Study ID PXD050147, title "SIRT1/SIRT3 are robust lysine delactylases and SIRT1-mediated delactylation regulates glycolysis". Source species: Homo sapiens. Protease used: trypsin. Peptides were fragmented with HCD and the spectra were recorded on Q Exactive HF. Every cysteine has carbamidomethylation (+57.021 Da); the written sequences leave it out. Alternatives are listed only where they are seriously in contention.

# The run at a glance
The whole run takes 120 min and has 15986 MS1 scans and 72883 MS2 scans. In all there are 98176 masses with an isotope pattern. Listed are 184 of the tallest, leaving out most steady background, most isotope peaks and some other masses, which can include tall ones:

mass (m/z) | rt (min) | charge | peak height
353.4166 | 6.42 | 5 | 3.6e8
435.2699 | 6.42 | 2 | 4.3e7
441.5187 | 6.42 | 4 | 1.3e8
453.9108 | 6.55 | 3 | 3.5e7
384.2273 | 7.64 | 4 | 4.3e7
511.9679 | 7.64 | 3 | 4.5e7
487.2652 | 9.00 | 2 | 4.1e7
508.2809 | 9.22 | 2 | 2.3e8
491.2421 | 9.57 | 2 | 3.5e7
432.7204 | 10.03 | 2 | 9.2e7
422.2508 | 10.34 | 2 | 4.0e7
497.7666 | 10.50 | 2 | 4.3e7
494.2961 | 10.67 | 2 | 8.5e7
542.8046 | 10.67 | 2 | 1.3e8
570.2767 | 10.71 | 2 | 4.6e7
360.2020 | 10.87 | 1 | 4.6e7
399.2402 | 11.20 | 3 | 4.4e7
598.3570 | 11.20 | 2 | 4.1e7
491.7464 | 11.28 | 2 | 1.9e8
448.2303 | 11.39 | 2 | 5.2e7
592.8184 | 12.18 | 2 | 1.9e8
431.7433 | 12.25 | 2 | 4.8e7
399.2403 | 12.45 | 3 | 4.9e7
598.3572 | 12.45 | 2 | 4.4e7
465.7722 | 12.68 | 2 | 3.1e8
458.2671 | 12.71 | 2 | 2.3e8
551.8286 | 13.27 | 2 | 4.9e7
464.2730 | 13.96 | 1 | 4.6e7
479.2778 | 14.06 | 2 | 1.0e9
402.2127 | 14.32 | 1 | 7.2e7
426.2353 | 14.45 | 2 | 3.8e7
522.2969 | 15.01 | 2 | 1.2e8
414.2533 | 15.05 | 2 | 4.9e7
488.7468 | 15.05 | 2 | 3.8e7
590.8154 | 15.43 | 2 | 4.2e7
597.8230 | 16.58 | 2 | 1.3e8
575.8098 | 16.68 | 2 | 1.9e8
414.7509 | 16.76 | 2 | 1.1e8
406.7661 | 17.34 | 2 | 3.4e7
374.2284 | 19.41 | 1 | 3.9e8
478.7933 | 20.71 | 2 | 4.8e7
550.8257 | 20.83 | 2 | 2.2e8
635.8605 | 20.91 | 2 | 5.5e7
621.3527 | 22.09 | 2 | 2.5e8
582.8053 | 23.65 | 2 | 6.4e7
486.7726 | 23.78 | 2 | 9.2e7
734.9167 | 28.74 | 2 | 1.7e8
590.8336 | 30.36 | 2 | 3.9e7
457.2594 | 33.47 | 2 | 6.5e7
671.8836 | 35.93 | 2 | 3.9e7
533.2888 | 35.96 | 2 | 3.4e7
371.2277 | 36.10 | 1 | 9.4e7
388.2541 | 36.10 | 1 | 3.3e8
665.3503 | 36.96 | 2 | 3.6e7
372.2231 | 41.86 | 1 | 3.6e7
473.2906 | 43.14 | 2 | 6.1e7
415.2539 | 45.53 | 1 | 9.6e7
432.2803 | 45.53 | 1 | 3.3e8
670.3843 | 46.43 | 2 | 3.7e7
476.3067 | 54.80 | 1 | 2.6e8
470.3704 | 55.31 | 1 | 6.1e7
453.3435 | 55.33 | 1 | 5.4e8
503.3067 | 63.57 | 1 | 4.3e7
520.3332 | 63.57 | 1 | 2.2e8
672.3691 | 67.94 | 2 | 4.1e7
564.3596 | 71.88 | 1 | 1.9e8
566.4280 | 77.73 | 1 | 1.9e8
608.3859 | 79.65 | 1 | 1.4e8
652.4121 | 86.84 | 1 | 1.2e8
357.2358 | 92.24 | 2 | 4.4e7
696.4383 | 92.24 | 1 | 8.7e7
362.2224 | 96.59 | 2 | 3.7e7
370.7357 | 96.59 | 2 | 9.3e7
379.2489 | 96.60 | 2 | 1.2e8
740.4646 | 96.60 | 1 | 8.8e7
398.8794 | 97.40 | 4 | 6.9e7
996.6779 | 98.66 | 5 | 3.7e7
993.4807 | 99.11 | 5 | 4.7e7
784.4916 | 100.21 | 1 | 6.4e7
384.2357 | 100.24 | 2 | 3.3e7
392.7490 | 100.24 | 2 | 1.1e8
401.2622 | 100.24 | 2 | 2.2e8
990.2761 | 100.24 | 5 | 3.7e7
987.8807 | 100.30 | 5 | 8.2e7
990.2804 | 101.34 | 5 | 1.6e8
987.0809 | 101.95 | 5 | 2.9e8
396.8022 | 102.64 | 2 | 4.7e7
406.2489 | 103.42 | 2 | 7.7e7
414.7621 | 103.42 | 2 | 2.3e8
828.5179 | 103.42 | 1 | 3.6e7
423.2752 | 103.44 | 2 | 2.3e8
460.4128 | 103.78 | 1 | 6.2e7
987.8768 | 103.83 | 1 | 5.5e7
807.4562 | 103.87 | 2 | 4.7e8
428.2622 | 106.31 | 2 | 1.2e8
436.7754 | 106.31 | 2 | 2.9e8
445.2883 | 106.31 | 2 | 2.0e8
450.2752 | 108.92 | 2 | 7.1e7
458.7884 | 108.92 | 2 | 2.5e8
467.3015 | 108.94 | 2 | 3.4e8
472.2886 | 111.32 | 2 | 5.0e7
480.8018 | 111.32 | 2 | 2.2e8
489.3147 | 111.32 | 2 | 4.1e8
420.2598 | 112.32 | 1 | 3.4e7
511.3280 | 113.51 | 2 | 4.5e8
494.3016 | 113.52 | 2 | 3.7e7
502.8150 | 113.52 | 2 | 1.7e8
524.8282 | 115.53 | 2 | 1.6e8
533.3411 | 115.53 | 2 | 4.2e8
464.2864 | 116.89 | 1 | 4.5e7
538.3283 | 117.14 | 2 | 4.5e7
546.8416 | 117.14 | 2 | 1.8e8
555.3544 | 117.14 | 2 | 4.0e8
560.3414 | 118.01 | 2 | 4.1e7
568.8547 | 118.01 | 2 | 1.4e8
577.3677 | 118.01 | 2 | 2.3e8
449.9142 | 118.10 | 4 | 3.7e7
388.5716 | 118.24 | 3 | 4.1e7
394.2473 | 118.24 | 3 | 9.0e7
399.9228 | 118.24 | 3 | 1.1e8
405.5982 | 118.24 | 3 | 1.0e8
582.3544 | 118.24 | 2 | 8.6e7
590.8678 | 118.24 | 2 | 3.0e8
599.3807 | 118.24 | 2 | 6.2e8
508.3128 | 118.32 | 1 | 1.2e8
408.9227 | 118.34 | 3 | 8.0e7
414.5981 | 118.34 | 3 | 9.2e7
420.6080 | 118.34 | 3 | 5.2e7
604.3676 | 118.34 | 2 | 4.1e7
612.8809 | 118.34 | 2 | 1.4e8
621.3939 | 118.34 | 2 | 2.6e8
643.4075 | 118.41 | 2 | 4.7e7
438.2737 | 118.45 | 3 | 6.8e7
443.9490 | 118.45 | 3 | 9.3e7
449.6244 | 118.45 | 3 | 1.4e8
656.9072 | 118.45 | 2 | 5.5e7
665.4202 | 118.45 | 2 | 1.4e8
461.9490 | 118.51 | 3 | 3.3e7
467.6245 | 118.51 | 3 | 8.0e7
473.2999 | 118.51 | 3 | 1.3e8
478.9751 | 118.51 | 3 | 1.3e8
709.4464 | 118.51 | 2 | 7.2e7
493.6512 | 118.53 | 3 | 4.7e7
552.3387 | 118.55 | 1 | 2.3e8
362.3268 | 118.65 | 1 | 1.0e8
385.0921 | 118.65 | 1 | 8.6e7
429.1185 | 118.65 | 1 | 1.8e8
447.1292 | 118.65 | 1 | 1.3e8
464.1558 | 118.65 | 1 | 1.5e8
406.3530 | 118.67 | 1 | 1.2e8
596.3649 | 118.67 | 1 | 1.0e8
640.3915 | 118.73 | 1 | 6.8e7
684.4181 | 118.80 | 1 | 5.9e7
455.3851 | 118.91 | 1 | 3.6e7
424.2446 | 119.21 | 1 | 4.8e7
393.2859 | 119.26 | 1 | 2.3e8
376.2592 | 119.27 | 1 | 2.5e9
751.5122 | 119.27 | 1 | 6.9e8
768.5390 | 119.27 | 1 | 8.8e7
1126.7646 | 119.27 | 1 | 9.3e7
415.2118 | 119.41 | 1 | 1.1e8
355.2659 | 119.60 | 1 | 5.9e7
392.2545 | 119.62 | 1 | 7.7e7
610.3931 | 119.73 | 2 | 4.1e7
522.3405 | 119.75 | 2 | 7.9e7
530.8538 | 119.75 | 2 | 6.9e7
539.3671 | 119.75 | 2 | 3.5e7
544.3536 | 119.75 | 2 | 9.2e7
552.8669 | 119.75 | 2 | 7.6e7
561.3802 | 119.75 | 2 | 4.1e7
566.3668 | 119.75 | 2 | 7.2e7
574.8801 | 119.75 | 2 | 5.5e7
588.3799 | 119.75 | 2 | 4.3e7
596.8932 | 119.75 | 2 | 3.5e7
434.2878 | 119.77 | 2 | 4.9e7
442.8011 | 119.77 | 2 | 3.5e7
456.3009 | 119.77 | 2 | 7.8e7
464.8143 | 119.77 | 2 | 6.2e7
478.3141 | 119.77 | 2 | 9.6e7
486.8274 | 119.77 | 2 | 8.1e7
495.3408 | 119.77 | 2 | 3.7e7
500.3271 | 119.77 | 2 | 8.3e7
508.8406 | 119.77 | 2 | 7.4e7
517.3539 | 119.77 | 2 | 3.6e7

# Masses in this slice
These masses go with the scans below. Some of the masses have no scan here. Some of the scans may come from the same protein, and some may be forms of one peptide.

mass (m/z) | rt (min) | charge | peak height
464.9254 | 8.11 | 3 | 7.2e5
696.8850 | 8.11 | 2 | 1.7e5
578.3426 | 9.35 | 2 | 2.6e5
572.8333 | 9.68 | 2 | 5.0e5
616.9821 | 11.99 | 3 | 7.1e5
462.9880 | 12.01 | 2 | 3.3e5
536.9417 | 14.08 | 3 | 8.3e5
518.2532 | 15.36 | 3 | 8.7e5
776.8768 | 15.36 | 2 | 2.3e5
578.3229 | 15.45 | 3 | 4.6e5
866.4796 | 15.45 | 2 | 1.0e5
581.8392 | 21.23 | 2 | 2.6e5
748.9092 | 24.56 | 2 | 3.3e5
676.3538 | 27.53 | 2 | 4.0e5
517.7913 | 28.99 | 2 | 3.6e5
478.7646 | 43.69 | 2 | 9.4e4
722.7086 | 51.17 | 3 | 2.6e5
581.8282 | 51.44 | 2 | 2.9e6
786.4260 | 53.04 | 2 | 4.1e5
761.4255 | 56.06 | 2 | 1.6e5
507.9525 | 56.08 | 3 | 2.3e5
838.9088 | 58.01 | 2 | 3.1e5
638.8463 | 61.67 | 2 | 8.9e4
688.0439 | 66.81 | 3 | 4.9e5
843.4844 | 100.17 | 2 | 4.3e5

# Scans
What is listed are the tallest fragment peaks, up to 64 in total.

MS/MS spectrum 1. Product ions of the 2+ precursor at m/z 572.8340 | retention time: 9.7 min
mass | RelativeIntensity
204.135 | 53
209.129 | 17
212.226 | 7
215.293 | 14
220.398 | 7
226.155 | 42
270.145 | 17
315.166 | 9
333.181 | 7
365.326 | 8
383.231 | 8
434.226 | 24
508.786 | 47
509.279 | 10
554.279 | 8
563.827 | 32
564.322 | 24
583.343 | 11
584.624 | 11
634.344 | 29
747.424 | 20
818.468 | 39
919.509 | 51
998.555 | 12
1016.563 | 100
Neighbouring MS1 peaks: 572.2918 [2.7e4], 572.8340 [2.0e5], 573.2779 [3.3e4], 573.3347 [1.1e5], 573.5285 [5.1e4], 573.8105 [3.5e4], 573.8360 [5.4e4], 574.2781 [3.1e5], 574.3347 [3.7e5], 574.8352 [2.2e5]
Peak identities: 204.135 y2; 333.181 y3; 434.226 y4; 634.344 y5; 747.424 y6; 818.468 y7; 919.509 y8; 1016.563 y9; 508.786 y9^2+; 226.155 b2; 998.555 b9; 315.166 y3-18; 209.129 b2-17; 563.827 precursor-18^2+; 564.322 precursor-17^2+; 270.145 internal PTA; 383.231 internal PTAI; 583.343 internal PTAIK[Lactyl]
Sequence: KPTAIK[Lactyl]TEGK
Assignment confidence: 0.90
From: Microtubule-associated protein 4 (MAP4, P27816)

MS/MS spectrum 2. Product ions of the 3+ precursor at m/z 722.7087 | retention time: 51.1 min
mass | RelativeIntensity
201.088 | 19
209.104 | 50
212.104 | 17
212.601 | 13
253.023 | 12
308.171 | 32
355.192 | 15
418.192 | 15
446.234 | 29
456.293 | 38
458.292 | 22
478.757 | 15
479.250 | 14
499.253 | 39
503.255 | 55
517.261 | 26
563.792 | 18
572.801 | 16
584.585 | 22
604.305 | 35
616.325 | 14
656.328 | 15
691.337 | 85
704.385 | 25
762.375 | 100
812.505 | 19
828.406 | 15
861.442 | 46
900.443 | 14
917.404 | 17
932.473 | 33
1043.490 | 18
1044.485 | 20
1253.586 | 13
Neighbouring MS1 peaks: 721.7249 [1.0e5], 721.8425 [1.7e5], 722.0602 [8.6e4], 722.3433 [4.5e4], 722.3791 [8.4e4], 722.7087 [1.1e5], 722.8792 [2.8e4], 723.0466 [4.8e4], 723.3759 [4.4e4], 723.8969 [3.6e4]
Peak identities: 446.234 y4; 503.255 y5; 604.305 y6; 691.337 y7; 762.375 y8; 861.442 y9; 932.473 y10; 418.192 b4; 517.261 b5; 499.253 b5-18; 572.801 b11-18^2+; 900.443 b19-17^2+
Sequence: STQTVAK[Lactyl]TTTAAAVASTGPSSR picked at isotope +1
Assignment confidence: 0.40
From: Microtubule-associated protein 4 (MAP4, P27816), if the peptide is right

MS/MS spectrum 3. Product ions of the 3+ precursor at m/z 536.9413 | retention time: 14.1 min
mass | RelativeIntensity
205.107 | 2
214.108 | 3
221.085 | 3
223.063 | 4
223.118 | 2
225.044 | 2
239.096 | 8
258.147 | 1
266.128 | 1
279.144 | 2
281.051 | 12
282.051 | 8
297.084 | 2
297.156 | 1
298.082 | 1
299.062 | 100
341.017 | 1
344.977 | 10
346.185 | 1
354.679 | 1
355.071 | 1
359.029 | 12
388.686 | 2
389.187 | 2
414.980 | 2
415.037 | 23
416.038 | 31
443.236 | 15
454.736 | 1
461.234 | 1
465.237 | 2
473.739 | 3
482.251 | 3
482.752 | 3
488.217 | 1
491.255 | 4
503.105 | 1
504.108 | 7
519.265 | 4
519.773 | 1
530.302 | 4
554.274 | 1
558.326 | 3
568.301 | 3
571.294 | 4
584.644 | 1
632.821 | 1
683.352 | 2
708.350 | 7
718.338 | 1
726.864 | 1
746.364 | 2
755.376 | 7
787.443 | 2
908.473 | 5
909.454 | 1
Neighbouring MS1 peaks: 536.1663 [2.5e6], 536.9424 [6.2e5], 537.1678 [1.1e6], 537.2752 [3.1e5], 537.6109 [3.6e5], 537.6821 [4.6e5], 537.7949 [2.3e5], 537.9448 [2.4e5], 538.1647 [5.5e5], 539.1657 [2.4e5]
Peak identities: 346.185 y4; 443.236 y5; 571.294 y6; 708.350 y7; 354.679 y7^2+; 908.473 y8; 454.736 y8^2+; 568.301 y10^2+; 632.821 y11^2+; 683.352 y12^2+; 726.864 y13^2+; 755.376 y14^2+; 519.773 b9^2+; 554.274 y6-17; 718.338 y13-17^2+; 746.364 y14-18^2+
Sequence: VGSTENIK[Lactyl]HQPGGGR
Assignment confidence: 0.75
From: Microtubule-associated protein 4 (MAP4, P27816), if the peptide is right

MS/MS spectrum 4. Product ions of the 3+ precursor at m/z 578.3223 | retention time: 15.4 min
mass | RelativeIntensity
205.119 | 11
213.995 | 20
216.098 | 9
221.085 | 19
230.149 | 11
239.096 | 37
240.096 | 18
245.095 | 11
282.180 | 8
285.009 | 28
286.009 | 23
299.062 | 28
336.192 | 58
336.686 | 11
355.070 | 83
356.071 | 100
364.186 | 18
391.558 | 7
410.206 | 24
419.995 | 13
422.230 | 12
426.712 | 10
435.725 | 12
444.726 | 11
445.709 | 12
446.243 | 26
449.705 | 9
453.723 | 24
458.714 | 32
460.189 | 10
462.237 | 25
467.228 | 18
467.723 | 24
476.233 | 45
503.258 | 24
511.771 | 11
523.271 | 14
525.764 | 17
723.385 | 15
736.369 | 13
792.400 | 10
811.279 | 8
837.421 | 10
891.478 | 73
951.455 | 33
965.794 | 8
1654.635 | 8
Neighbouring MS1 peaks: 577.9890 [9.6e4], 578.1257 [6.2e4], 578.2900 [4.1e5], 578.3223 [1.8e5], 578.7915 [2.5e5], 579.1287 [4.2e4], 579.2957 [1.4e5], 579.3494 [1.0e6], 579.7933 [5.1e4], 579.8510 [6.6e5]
Peak identities: 523.271 y5; 723.385 y6; 891.478 y8; 446.243 y8^2+; 230.149 b2
Sequence: TKPLATTQPAK[Lactyl]TSTSK picked at isotope +1
Assignment confidence: 0.40
From: Microtubule-associated protein 4 (MAP4, P27816), if the peptide is right

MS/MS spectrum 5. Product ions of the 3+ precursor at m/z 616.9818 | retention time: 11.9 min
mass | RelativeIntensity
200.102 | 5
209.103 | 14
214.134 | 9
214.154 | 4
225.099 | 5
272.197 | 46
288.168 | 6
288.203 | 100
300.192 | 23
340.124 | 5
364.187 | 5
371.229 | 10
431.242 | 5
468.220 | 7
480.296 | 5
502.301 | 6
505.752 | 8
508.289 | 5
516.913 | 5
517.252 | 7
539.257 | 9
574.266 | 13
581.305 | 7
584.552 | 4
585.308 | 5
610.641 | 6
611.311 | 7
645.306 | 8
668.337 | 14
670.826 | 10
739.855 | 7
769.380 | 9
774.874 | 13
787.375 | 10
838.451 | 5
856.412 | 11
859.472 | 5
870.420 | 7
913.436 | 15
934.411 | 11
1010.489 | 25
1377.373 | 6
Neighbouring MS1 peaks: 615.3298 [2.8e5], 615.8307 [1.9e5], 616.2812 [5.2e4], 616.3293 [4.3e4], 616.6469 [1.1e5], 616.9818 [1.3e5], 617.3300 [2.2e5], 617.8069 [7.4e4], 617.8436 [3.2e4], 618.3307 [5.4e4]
Peak identities: 581.305 y5; 668.337 y6; 769.380 y7; 856.412 y8; 913.436 y9; 1010.489 y10; 505.752 y10^2+; 670.826 y13^2+; 774.874 y15^2+; 300.192 b2; 371.229 b3; 508.289 b4; 838.451 b7; 272.197 a2; 480.296 a4; 610.641 precursor-18^3+; 209.103 internal AH; 225.099 internal HS; 340.124 internal HSD; 468.220 internal HSDK
Sequence: K[Lactyl]VAHSDKPGSTSTASFR picked at isotope +1
Assignment confidence: 0.90
From: Vesicle-associated membrane protein-associated protein A (VAPA, Q9P0L0)

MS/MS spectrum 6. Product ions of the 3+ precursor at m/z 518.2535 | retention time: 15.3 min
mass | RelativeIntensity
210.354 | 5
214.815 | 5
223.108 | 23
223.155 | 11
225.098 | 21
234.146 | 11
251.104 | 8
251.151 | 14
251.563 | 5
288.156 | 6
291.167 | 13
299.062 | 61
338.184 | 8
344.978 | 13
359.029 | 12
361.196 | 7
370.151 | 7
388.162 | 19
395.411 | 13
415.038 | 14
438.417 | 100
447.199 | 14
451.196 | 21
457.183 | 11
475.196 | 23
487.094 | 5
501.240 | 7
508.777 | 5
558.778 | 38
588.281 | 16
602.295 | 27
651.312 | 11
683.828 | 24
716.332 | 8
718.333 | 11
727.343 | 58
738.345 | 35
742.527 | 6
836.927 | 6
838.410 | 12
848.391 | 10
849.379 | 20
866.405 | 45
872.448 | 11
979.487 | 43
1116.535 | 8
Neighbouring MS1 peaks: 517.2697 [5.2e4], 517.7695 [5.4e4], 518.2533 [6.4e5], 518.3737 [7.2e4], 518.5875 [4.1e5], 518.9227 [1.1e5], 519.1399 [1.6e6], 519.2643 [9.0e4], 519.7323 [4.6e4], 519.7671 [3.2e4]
Peak identities: 234.146 y2; 291.167 y3; 451.196 y4; 651.312 y5; 738.345 y6; 866.405 y7; 979.487 y8; 1116.535 y9; 558.778 y9^2+; 602.295 y10^2+; 683.828 y11^2+; 727.343 y12^2+; 848.391 y7-18; 849.379 y7-17; 718.333 y12-18^2+; 223.108 internal SY-28; 223.155 internal HI-28; 225.098 internal SH; 251.104 internal SY; 251.151 internal HI; 288.156 internal SK[Lactyl]; 338.184 internal SHI; 370.151 internal YSH-18; 388.162 internal YSH; 475.196 internal SYSH
Sequence: VSYSHIQSK[Lactyl]CGSK
Assignment confidence: 0.75
From: Microtubule-associated protein 4 (MAP4, P27816), if the peptide is right

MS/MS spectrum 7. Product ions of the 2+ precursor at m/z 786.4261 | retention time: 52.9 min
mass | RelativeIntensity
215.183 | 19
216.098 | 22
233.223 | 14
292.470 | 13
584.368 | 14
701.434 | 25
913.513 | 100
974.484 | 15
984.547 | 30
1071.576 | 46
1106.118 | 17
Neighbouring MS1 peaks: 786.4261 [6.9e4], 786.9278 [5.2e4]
Peak identities: 701.434 y5; 913.513 y7; 984.547 y8; 1071.576 y9; 216.098 internal TN
Sequence: LATNTSAPDLK[Lactyl]NVR
Assignment confidence: 0.35
From: Microtubule-associated protein 4 (MAP4, P27816), if the peptide is right

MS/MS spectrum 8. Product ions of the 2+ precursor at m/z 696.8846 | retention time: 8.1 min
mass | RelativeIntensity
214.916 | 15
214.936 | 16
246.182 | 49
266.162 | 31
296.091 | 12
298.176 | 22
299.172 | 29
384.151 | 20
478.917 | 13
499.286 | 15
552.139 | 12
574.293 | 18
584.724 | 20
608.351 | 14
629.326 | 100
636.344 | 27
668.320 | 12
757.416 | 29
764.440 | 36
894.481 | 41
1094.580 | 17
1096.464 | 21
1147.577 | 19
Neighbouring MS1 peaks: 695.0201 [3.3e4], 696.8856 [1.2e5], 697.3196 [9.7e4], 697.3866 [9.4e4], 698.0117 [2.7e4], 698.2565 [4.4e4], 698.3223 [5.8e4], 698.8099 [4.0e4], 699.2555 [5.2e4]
Peak identities: 246.182 y2; 629.326 y7; 757.416 y8; 894.481 y9; 1094.580 y10; 299.172 b3; 499.286 b4; 636.344 b5; 764.440 b6; 1147.577 b11; 574.293 b11^2+; 608.351 a5; 266.162 internal HK; 384.151 internal PGGGD
Sequence: ANIK[Lactyl]HKPGGGDVK
Assignment confidence: 0.40
From: Microtubule-associated protein 4 (MAP4, P27816), if the peptide is right

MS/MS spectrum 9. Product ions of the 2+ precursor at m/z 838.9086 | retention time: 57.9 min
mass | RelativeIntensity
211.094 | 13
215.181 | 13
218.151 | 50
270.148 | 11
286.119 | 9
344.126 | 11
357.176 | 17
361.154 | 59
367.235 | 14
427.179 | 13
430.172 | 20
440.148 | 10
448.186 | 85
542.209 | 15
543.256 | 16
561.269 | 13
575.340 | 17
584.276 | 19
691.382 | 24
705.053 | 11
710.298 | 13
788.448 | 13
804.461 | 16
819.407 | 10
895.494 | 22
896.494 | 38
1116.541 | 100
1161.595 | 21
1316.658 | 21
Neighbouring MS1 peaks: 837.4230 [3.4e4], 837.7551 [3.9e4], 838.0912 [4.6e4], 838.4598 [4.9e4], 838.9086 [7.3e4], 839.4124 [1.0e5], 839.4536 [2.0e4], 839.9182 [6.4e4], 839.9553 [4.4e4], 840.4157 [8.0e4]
Peak identities: 575.340 y5; 819.407 y7; 1116.541 y10; 1316.658 y12; 361.154 b2; 448.186 b3; 561.269 b4; 344.126 b2-17; 430.172 b3-18; 543.256 b4-18; 542.209 internal PAEED
Sequence: K[Lactyl]CSLPAEEDSVLEK
Assignment confidence: 0.40
From: Microtubule-associated protein 4 (MAP4, P27816), if the peptide is right

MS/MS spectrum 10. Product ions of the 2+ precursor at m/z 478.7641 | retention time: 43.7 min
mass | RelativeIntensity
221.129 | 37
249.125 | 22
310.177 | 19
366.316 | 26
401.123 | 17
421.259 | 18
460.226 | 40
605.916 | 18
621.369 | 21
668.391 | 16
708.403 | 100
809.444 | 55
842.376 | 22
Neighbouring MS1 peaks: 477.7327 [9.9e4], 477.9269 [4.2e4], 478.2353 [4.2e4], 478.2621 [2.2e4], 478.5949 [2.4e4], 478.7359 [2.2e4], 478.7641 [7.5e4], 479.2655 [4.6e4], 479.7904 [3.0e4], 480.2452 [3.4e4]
Peak identities: 421.259 y3; 621.369 y4; 708.403 y5; 809.444 y6; 249.125 b2; 221.129 a2
Sequence: FTSK[Lactyl]FVR
Assignment confidence: 0.90
From: Serine/threonine-protein kinase MARK2 (MARK2, Q7KZI7)

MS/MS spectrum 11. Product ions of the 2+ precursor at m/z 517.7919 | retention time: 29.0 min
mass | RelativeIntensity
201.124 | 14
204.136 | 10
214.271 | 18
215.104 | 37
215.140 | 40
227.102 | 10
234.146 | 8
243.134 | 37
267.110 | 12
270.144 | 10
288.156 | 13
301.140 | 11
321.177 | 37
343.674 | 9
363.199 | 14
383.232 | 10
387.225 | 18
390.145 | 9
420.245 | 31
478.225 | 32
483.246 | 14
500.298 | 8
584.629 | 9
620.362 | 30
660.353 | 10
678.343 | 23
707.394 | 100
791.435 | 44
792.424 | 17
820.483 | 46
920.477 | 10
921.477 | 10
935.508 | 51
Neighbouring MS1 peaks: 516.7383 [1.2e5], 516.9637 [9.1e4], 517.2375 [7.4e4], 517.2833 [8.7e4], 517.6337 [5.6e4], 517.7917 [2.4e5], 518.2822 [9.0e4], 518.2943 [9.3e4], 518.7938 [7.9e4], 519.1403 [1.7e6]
Peak identities: 234.146 y2; 321.177 y3; 420.245 y4; 620.362 y5; 707.394 y6; 820.483 y7; 935.508 y8; 215.104 b2; 201.124 internal IS; 270.144 internal SK[Lactyl]-18; 288.156 internal SK[Lactyl]; 387.225 internal SK[Lactyl]V
Sequence: VDISK[Lactyl]VSSK
Assignment confidence: 0.75
From: Microtubule-associated protein 4 (MAP4, P27816), if the peptide is right

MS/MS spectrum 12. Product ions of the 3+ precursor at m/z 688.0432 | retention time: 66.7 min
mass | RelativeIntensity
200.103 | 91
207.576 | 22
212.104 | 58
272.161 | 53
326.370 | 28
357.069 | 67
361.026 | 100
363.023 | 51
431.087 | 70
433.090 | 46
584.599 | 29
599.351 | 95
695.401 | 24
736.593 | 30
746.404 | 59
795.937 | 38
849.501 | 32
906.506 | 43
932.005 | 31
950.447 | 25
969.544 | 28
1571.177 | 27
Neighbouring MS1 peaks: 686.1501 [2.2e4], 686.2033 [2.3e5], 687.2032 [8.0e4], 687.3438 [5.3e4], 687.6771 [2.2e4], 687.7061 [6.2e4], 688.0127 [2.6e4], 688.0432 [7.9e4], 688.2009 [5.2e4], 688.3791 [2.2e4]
Peak identities: 599.351 y7; 849.501 y9; 906.506 y10; 746.404 y16^2+; 795.937 y17^2+; 200.103 b2; 695.401 y8-17
Sequence: AQAK[Lactyl]VGSLDNVGHLPAGGAVK picked at isotope +1
Assignment confidence: 0.40
From: Microtubule-associated protein 4 (MAP4, P27816), if the peptide is right

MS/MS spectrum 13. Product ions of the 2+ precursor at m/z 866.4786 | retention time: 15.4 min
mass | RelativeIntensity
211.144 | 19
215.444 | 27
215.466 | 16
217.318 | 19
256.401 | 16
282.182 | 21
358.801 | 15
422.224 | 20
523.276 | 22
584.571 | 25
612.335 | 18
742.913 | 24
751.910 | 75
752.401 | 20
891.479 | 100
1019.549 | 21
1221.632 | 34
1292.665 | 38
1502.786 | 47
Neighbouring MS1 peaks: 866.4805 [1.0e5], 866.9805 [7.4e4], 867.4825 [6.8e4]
Peak identities: 422.224 y4; 523.276 y5; 891.479 y8; 1019.549 y9; 1221.632 y11; 1292.665 y12; 1502.786 y14; 751.910 y14^2+; 742.913 y14-18^2+; 211.144 internal PL; 282.182 internal PLA; 612.335 internal PLATTQ
Sequence: TKPLATTQPAK[Lactyl]TSTSK
Assignment confidence: 0.35
From: Microtubule-associated protein 4 (MAP4, P27816), if the peptide is right

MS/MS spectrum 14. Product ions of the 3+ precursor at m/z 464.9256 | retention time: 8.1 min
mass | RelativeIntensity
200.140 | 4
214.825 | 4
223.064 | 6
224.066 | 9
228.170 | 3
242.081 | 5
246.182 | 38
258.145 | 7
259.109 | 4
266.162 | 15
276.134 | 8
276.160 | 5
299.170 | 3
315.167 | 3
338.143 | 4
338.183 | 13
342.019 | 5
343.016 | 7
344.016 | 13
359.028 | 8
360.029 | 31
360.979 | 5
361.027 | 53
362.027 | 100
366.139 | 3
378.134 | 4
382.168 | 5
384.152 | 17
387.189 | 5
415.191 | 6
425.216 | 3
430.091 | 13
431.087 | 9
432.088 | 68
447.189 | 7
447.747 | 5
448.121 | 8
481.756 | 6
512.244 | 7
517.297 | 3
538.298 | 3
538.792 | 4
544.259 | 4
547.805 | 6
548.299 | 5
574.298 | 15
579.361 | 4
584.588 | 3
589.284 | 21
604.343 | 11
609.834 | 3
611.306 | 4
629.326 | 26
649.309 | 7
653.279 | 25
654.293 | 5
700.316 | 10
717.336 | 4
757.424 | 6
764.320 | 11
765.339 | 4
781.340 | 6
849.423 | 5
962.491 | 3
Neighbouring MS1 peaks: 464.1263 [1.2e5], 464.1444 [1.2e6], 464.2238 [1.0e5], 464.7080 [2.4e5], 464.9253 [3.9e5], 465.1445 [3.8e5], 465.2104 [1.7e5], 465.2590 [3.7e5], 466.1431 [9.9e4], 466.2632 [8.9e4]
Peak identities: 246.182 y2; 629.326 y7; 315.167 y7^2+; 757.424 y8; 447.747 y9^2+; 547.805 y10^2+; 604.343 y11^2+; 299.170 b3; 574.298 b11^2+; 228.170 y2-18; 538.792 y10-18^2+
Sequence: ANIK[Lactyl]HKPGGGDVK
Assignment confidence: 0.75
From: Microtubule-associated protein 4 (MAP4, P27816), if the peptide is right

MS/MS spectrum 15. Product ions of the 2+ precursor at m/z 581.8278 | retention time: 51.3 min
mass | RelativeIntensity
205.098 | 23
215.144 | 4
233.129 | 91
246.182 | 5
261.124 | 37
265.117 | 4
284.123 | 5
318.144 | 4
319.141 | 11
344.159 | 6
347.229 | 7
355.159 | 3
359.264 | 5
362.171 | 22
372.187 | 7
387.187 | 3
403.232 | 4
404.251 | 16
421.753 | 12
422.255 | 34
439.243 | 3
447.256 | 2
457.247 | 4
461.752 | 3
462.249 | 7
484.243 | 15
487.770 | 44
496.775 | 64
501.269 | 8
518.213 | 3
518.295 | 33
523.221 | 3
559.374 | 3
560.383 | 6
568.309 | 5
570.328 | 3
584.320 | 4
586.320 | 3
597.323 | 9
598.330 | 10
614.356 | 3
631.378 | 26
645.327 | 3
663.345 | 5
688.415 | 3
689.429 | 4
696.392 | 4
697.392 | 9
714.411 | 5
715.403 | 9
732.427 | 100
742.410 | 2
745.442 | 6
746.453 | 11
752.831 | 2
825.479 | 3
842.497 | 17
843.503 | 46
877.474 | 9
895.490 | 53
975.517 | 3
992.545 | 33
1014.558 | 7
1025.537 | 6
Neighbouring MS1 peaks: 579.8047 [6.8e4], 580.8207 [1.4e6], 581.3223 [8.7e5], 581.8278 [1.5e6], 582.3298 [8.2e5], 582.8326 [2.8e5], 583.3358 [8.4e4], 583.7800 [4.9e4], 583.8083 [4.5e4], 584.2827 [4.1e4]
Peak identities: 347.229 y2; 404.251 y3; 518.295 y4; 631.378 y5; 732.427 y6; 895.490 y7; 992.545 y8; 496.775 y8^2+; 501.269 y4-17; 614.356 y5-17; 714.411 y6-18; 715.403 y6-17; 877.474 y7-18; 439.243 y7-18^2+; 975.517 y8-17; 487.770 y8-18^2+; 233.129 internal PY-28; 261.124 internal PY; 265.117 internal YT; 344.159 internal PYT-18; 362.171 internal PYT; 372.187 internal NGK[Lactyl]
Sequence: GIPYTLNGK[Lactyl]K
Assignment confidence: 0.85
From: Acetoacetyl-CoA synthetase (AACS, Q86V21)

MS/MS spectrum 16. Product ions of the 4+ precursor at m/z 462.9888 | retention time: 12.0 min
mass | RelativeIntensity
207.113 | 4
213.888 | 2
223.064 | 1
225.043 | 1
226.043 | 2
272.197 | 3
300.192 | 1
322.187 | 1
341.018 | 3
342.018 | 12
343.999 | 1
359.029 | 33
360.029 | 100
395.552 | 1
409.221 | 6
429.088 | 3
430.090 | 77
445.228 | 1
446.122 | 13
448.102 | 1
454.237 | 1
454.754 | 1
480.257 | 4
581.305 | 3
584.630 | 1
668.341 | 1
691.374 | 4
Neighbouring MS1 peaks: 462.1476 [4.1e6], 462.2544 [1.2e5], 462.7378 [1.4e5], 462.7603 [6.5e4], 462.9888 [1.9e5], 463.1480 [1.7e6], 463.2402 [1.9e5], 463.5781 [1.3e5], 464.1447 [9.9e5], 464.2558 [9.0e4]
Peak identities: 322.187 y2; 409.221 y3; 480.257 y4; 581.305 y5; 668.341 y6; 300.192 b2; 272.197 a2
Sequence: K[Lactyl]VAHSDKPGSTSTASFR picked at isotope +1
Assignment confidence: 0.35
From: Vesicle-associated membrane protein-associated protein A (VAPA, Q9P0L0), if the peptide is right

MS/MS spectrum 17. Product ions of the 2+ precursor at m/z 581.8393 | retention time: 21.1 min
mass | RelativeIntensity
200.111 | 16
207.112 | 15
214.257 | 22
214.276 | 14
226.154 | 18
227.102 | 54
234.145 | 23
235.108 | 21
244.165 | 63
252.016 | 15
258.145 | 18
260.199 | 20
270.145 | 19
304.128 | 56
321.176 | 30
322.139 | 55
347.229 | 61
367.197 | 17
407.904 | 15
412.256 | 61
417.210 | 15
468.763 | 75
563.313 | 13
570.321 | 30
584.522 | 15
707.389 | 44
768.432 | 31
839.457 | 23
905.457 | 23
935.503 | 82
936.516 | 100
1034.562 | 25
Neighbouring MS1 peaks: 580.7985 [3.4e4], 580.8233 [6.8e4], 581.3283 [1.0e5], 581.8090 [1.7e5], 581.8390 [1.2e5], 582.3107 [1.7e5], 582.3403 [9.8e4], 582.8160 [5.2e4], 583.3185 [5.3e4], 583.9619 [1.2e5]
Peak identities: 234.145 y2; 321.176 y3; 707.389 y6; 935.503 y8; 1034.562 y9
Sequence: KVDISK[Lactyl]VSSK
Assignment confidence: 0.75
From: Microtubule-associated protein 4 (MAP4, P27816), if the peptide is right

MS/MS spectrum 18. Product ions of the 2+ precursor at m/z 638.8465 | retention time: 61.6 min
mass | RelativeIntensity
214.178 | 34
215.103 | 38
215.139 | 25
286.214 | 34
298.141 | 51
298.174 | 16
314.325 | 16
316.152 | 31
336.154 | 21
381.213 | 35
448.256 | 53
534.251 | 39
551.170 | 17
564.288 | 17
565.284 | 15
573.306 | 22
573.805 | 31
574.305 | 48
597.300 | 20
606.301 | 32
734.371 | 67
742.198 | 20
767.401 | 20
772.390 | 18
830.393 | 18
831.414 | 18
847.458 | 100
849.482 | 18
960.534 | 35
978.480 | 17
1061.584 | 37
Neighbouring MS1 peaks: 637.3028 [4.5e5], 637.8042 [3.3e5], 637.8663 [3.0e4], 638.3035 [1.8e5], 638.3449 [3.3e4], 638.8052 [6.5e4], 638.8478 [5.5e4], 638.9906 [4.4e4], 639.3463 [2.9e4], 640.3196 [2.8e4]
Peak identities: 534.251 y4; 734.371 y5; 847.458 y6; 960.534 y7; 1061.584 y8; 215.103 b2; 316.152 b3; 298.141 b3-18; 215.139 internal TL
Sequence: DVTLLK[Lactyl]ETER picked at isotope +1
Assignment confidence: 0.90
From: Microtubule-associated protein 4 (MAP4, P27816)

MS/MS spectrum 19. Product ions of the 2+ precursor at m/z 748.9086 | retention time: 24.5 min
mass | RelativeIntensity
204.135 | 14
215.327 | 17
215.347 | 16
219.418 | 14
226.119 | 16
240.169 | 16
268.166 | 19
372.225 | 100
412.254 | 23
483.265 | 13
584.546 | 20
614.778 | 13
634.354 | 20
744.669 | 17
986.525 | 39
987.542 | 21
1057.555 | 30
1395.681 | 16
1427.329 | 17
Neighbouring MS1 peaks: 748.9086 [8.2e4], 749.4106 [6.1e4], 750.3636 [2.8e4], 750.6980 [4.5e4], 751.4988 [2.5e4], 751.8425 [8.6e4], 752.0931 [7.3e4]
Peak identities: 204.135 y2; 372.225 y4; 986.525 y9; 1057.555 y10; 634.354 y12^2+; 226.119 internal QP; 268.166 internal GPI
Sequence: TAGPIASAQK[Lactyl]QPAGK
Assignment confidence: 0.40
From: Microtubule-associated protein 4 (MAP4, P27816), if the peptide is right

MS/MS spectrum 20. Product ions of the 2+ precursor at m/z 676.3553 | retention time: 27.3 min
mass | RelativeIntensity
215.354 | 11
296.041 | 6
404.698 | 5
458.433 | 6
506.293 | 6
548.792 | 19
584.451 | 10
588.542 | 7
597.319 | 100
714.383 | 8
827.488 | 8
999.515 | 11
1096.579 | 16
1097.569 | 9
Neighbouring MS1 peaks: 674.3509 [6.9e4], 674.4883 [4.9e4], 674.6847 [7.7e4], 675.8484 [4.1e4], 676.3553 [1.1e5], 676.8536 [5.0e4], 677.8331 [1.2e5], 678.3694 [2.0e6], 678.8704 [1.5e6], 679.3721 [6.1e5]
Peak identities: 714.383 y5; 827.488 y6; 999.515 y8; 1096.579 y9; 548.792 y9^2+; 597.319 y10^2+
Sequence: ASPPGDLQNPK[Lactyl]R
Assignment confidence: 0.35
From: DNA fragmentation factor subunit alpha (DFFA, O00273), if the peptide is right

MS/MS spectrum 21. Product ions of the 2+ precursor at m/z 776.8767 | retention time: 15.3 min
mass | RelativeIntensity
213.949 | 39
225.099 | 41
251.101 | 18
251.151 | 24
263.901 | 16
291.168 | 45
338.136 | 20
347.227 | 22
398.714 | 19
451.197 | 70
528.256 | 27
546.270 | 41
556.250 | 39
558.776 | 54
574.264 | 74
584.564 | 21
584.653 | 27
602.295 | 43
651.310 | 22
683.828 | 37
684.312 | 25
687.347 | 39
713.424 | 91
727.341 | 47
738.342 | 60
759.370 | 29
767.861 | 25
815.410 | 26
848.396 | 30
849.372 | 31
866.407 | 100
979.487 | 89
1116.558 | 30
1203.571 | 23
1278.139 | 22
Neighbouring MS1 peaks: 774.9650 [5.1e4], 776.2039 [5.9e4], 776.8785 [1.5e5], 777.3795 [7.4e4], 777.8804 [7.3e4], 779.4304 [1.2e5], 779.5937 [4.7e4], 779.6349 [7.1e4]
Peak identities: 291.168 y3; 451.197 y4; 651.310 y5; 738.342 y6; 866.407 y7; 979.487 y8; 1116.558 y9; 558.776 y9^2+; 1203.571 y10; 602.295 y10^2+; 683.828 y11^2+; 727.341 y12^2+; 574.264 b5; 687.347 b6; 815.410 b7; 848.396 y7-18; 849.372 y7-17; 556.250 b5-18; 546.270 a5; 767.861 precursor-18^2+; 225.099 internal SH; 251.101 internal SY; 251.151 internal HI; 338.136 internal SYS
Sequence: VSYSHIQSK[Lactyl]CGSK
Assignment confidence: 0.75
From: Microtubule-associated protein 4 (MAP4, P27816), if the peptide is right

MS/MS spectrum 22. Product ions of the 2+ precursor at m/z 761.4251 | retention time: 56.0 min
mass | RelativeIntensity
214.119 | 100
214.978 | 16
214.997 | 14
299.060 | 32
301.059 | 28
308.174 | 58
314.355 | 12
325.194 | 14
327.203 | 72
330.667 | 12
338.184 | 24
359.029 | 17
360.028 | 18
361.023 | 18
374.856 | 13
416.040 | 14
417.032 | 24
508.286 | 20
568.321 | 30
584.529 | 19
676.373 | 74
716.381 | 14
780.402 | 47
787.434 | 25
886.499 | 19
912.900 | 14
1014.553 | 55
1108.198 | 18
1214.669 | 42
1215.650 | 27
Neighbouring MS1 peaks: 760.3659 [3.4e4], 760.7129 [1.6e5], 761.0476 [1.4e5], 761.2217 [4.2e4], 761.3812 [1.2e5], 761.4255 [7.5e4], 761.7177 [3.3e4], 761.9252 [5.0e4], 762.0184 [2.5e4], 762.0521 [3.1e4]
Peak identities: 716.381 y6; 787.434 y7; 886.499 y8; 1014.553 y9; 1214.669 y10; 676.373 y11^2+; 308.174 b3; 508.286 b4; 1215.650 b11-17
Sequence: VAHK[Lactyl]QVAAELLDR
Assignment confidence: 0.90
From: Protein FRA10AC1 (FRA10AC1, Q70Z53)

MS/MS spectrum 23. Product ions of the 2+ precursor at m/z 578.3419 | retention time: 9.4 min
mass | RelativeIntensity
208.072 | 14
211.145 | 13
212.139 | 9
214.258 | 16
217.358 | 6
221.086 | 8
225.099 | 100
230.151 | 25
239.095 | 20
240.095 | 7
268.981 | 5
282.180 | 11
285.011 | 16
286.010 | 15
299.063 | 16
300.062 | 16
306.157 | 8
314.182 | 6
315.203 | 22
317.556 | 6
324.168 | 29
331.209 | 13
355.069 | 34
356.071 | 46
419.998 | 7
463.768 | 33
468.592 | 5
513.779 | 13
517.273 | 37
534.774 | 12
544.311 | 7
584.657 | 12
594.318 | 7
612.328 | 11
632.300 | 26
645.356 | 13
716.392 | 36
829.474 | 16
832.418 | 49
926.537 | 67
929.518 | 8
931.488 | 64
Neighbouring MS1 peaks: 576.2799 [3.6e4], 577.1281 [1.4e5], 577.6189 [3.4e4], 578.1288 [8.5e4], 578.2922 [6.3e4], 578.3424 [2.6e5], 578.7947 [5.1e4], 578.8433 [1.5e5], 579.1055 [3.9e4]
Peak identities: 315.203 y3; 544.311 y5; 645.356 y6; 716.392 y7; 829.474 y8; 926.537 y9; 463.768 y9^2+; 230.151 b2; 314.182 y6-18^2+; 212.139 b2-18; 282.180 internal PLA
Sequence: TKPLATTQPAK
Assignment confidence: 0.99
From: Microtubule-associated protein 4 (MAP4, P27816)

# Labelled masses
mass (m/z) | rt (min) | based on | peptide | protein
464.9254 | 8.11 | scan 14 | ANIK[Lactyl]HKPGGGDVK (uncertain) | MAP4, if the peptide is right
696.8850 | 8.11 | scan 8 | ANIK[Lactyl]HKPGGGDVK (only a guess) | MAP4, if the peptide is right
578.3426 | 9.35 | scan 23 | TKPLATTQPAK | MAP4
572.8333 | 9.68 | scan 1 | KPTAIK[Lactyl]TEGK | MAP4
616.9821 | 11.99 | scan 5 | K[Lactyl]VAHSDKPGSTSTASFR picked at isotope +1 | VAPA
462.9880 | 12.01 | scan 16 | K[Lactyl]VAHSDKPGSTSTASFR picked at isotope +1 (only a guess) | VAPA, if the peptide is right
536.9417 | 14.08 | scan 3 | VGSTENIK[Lactyl]HQPGGGR (uncertain) | MAP4, if the peptide is right
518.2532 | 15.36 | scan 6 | VSYSHIQSK[Lactyl]CGSK (uncertain) | MAP4, if the peptide is right
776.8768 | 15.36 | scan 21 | VSYSHIQSK[Lactyl]CGSK (uncertain) | MAP4, if the peptide is right
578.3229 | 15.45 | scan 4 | TKPLATTQPAK[Lactyl]TSTSK picked at isotope +1 (only a guess) | MAP4, if the peptide is right
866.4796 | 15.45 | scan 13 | TKPLATTQPAK[Lactyl]TSTSK (only a guess) | MAP4, if the peptide is right
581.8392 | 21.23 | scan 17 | KVDISK[Lactyl]VSSK (uncertain) | MAP4, if the peptide is right
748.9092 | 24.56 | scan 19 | TAGPIASAQK[Lactyl]QPAGK (only a guess) | MAP4, if the peptide is right
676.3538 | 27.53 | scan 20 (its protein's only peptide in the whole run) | ASPPGDLQNPK[Lactyl]R (only a guess) | DFFA, if the peptide is right (rests on one peptide)
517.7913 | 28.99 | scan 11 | VDISK[Lactyl]VSSK (uncertain) | MAP4, if the peptide is right
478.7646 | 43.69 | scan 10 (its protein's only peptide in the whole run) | FTSK[Lactyl]FVR | MARK2 (rests on one peptide)
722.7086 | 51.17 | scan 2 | STQTVAK[Lactyl]TTTAAAVASTGPSSR picked at isotope +1 (only a guess) | MAP4, if the peptide is right
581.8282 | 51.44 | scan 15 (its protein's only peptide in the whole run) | GIPYTLNGK[Lactyl]K | AACS (rests on one peptide)
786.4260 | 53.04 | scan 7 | LATNTSAPDLK[Lactyl]NVR (only a guess) | MAP4, if the peptide is right
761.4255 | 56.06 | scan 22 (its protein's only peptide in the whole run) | VAHK[Lactyl]QVAAELLDR | FRA10AC1 (rests on one peptide)
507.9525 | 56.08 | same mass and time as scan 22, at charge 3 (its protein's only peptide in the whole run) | VAHK[Lactyl]QVAAELLDR | FRA10AC1 (rests on one peptide)
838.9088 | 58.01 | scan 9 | K[Lactyl]CSLPAEEDSVLEK (only a guess) | MAP4, if the peptide is right
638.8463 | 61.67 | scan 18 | DVTLLK[Lactyl]ETER picked at isotope +1 | MAP4
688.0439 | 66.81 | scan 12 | AQAK[Lactyl]VGSLDNVGHLPAGGAVK picked at isotope +1 (only a guess) | MAP4, if the peptide is right
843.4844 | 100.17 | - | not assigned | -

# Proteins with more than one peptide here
- Scans 1, 18 and 23: 3 peptides of Microtubule-associated protein 4 (MAP4, P27816). These scans cover residues 347-356, 701-711 and 833-842 of its 1152 residues. Scans 2, 3, 4, 6, 7, 8, 9, 11, 12, 13, 14, 17, 19 and 21 may belong here too.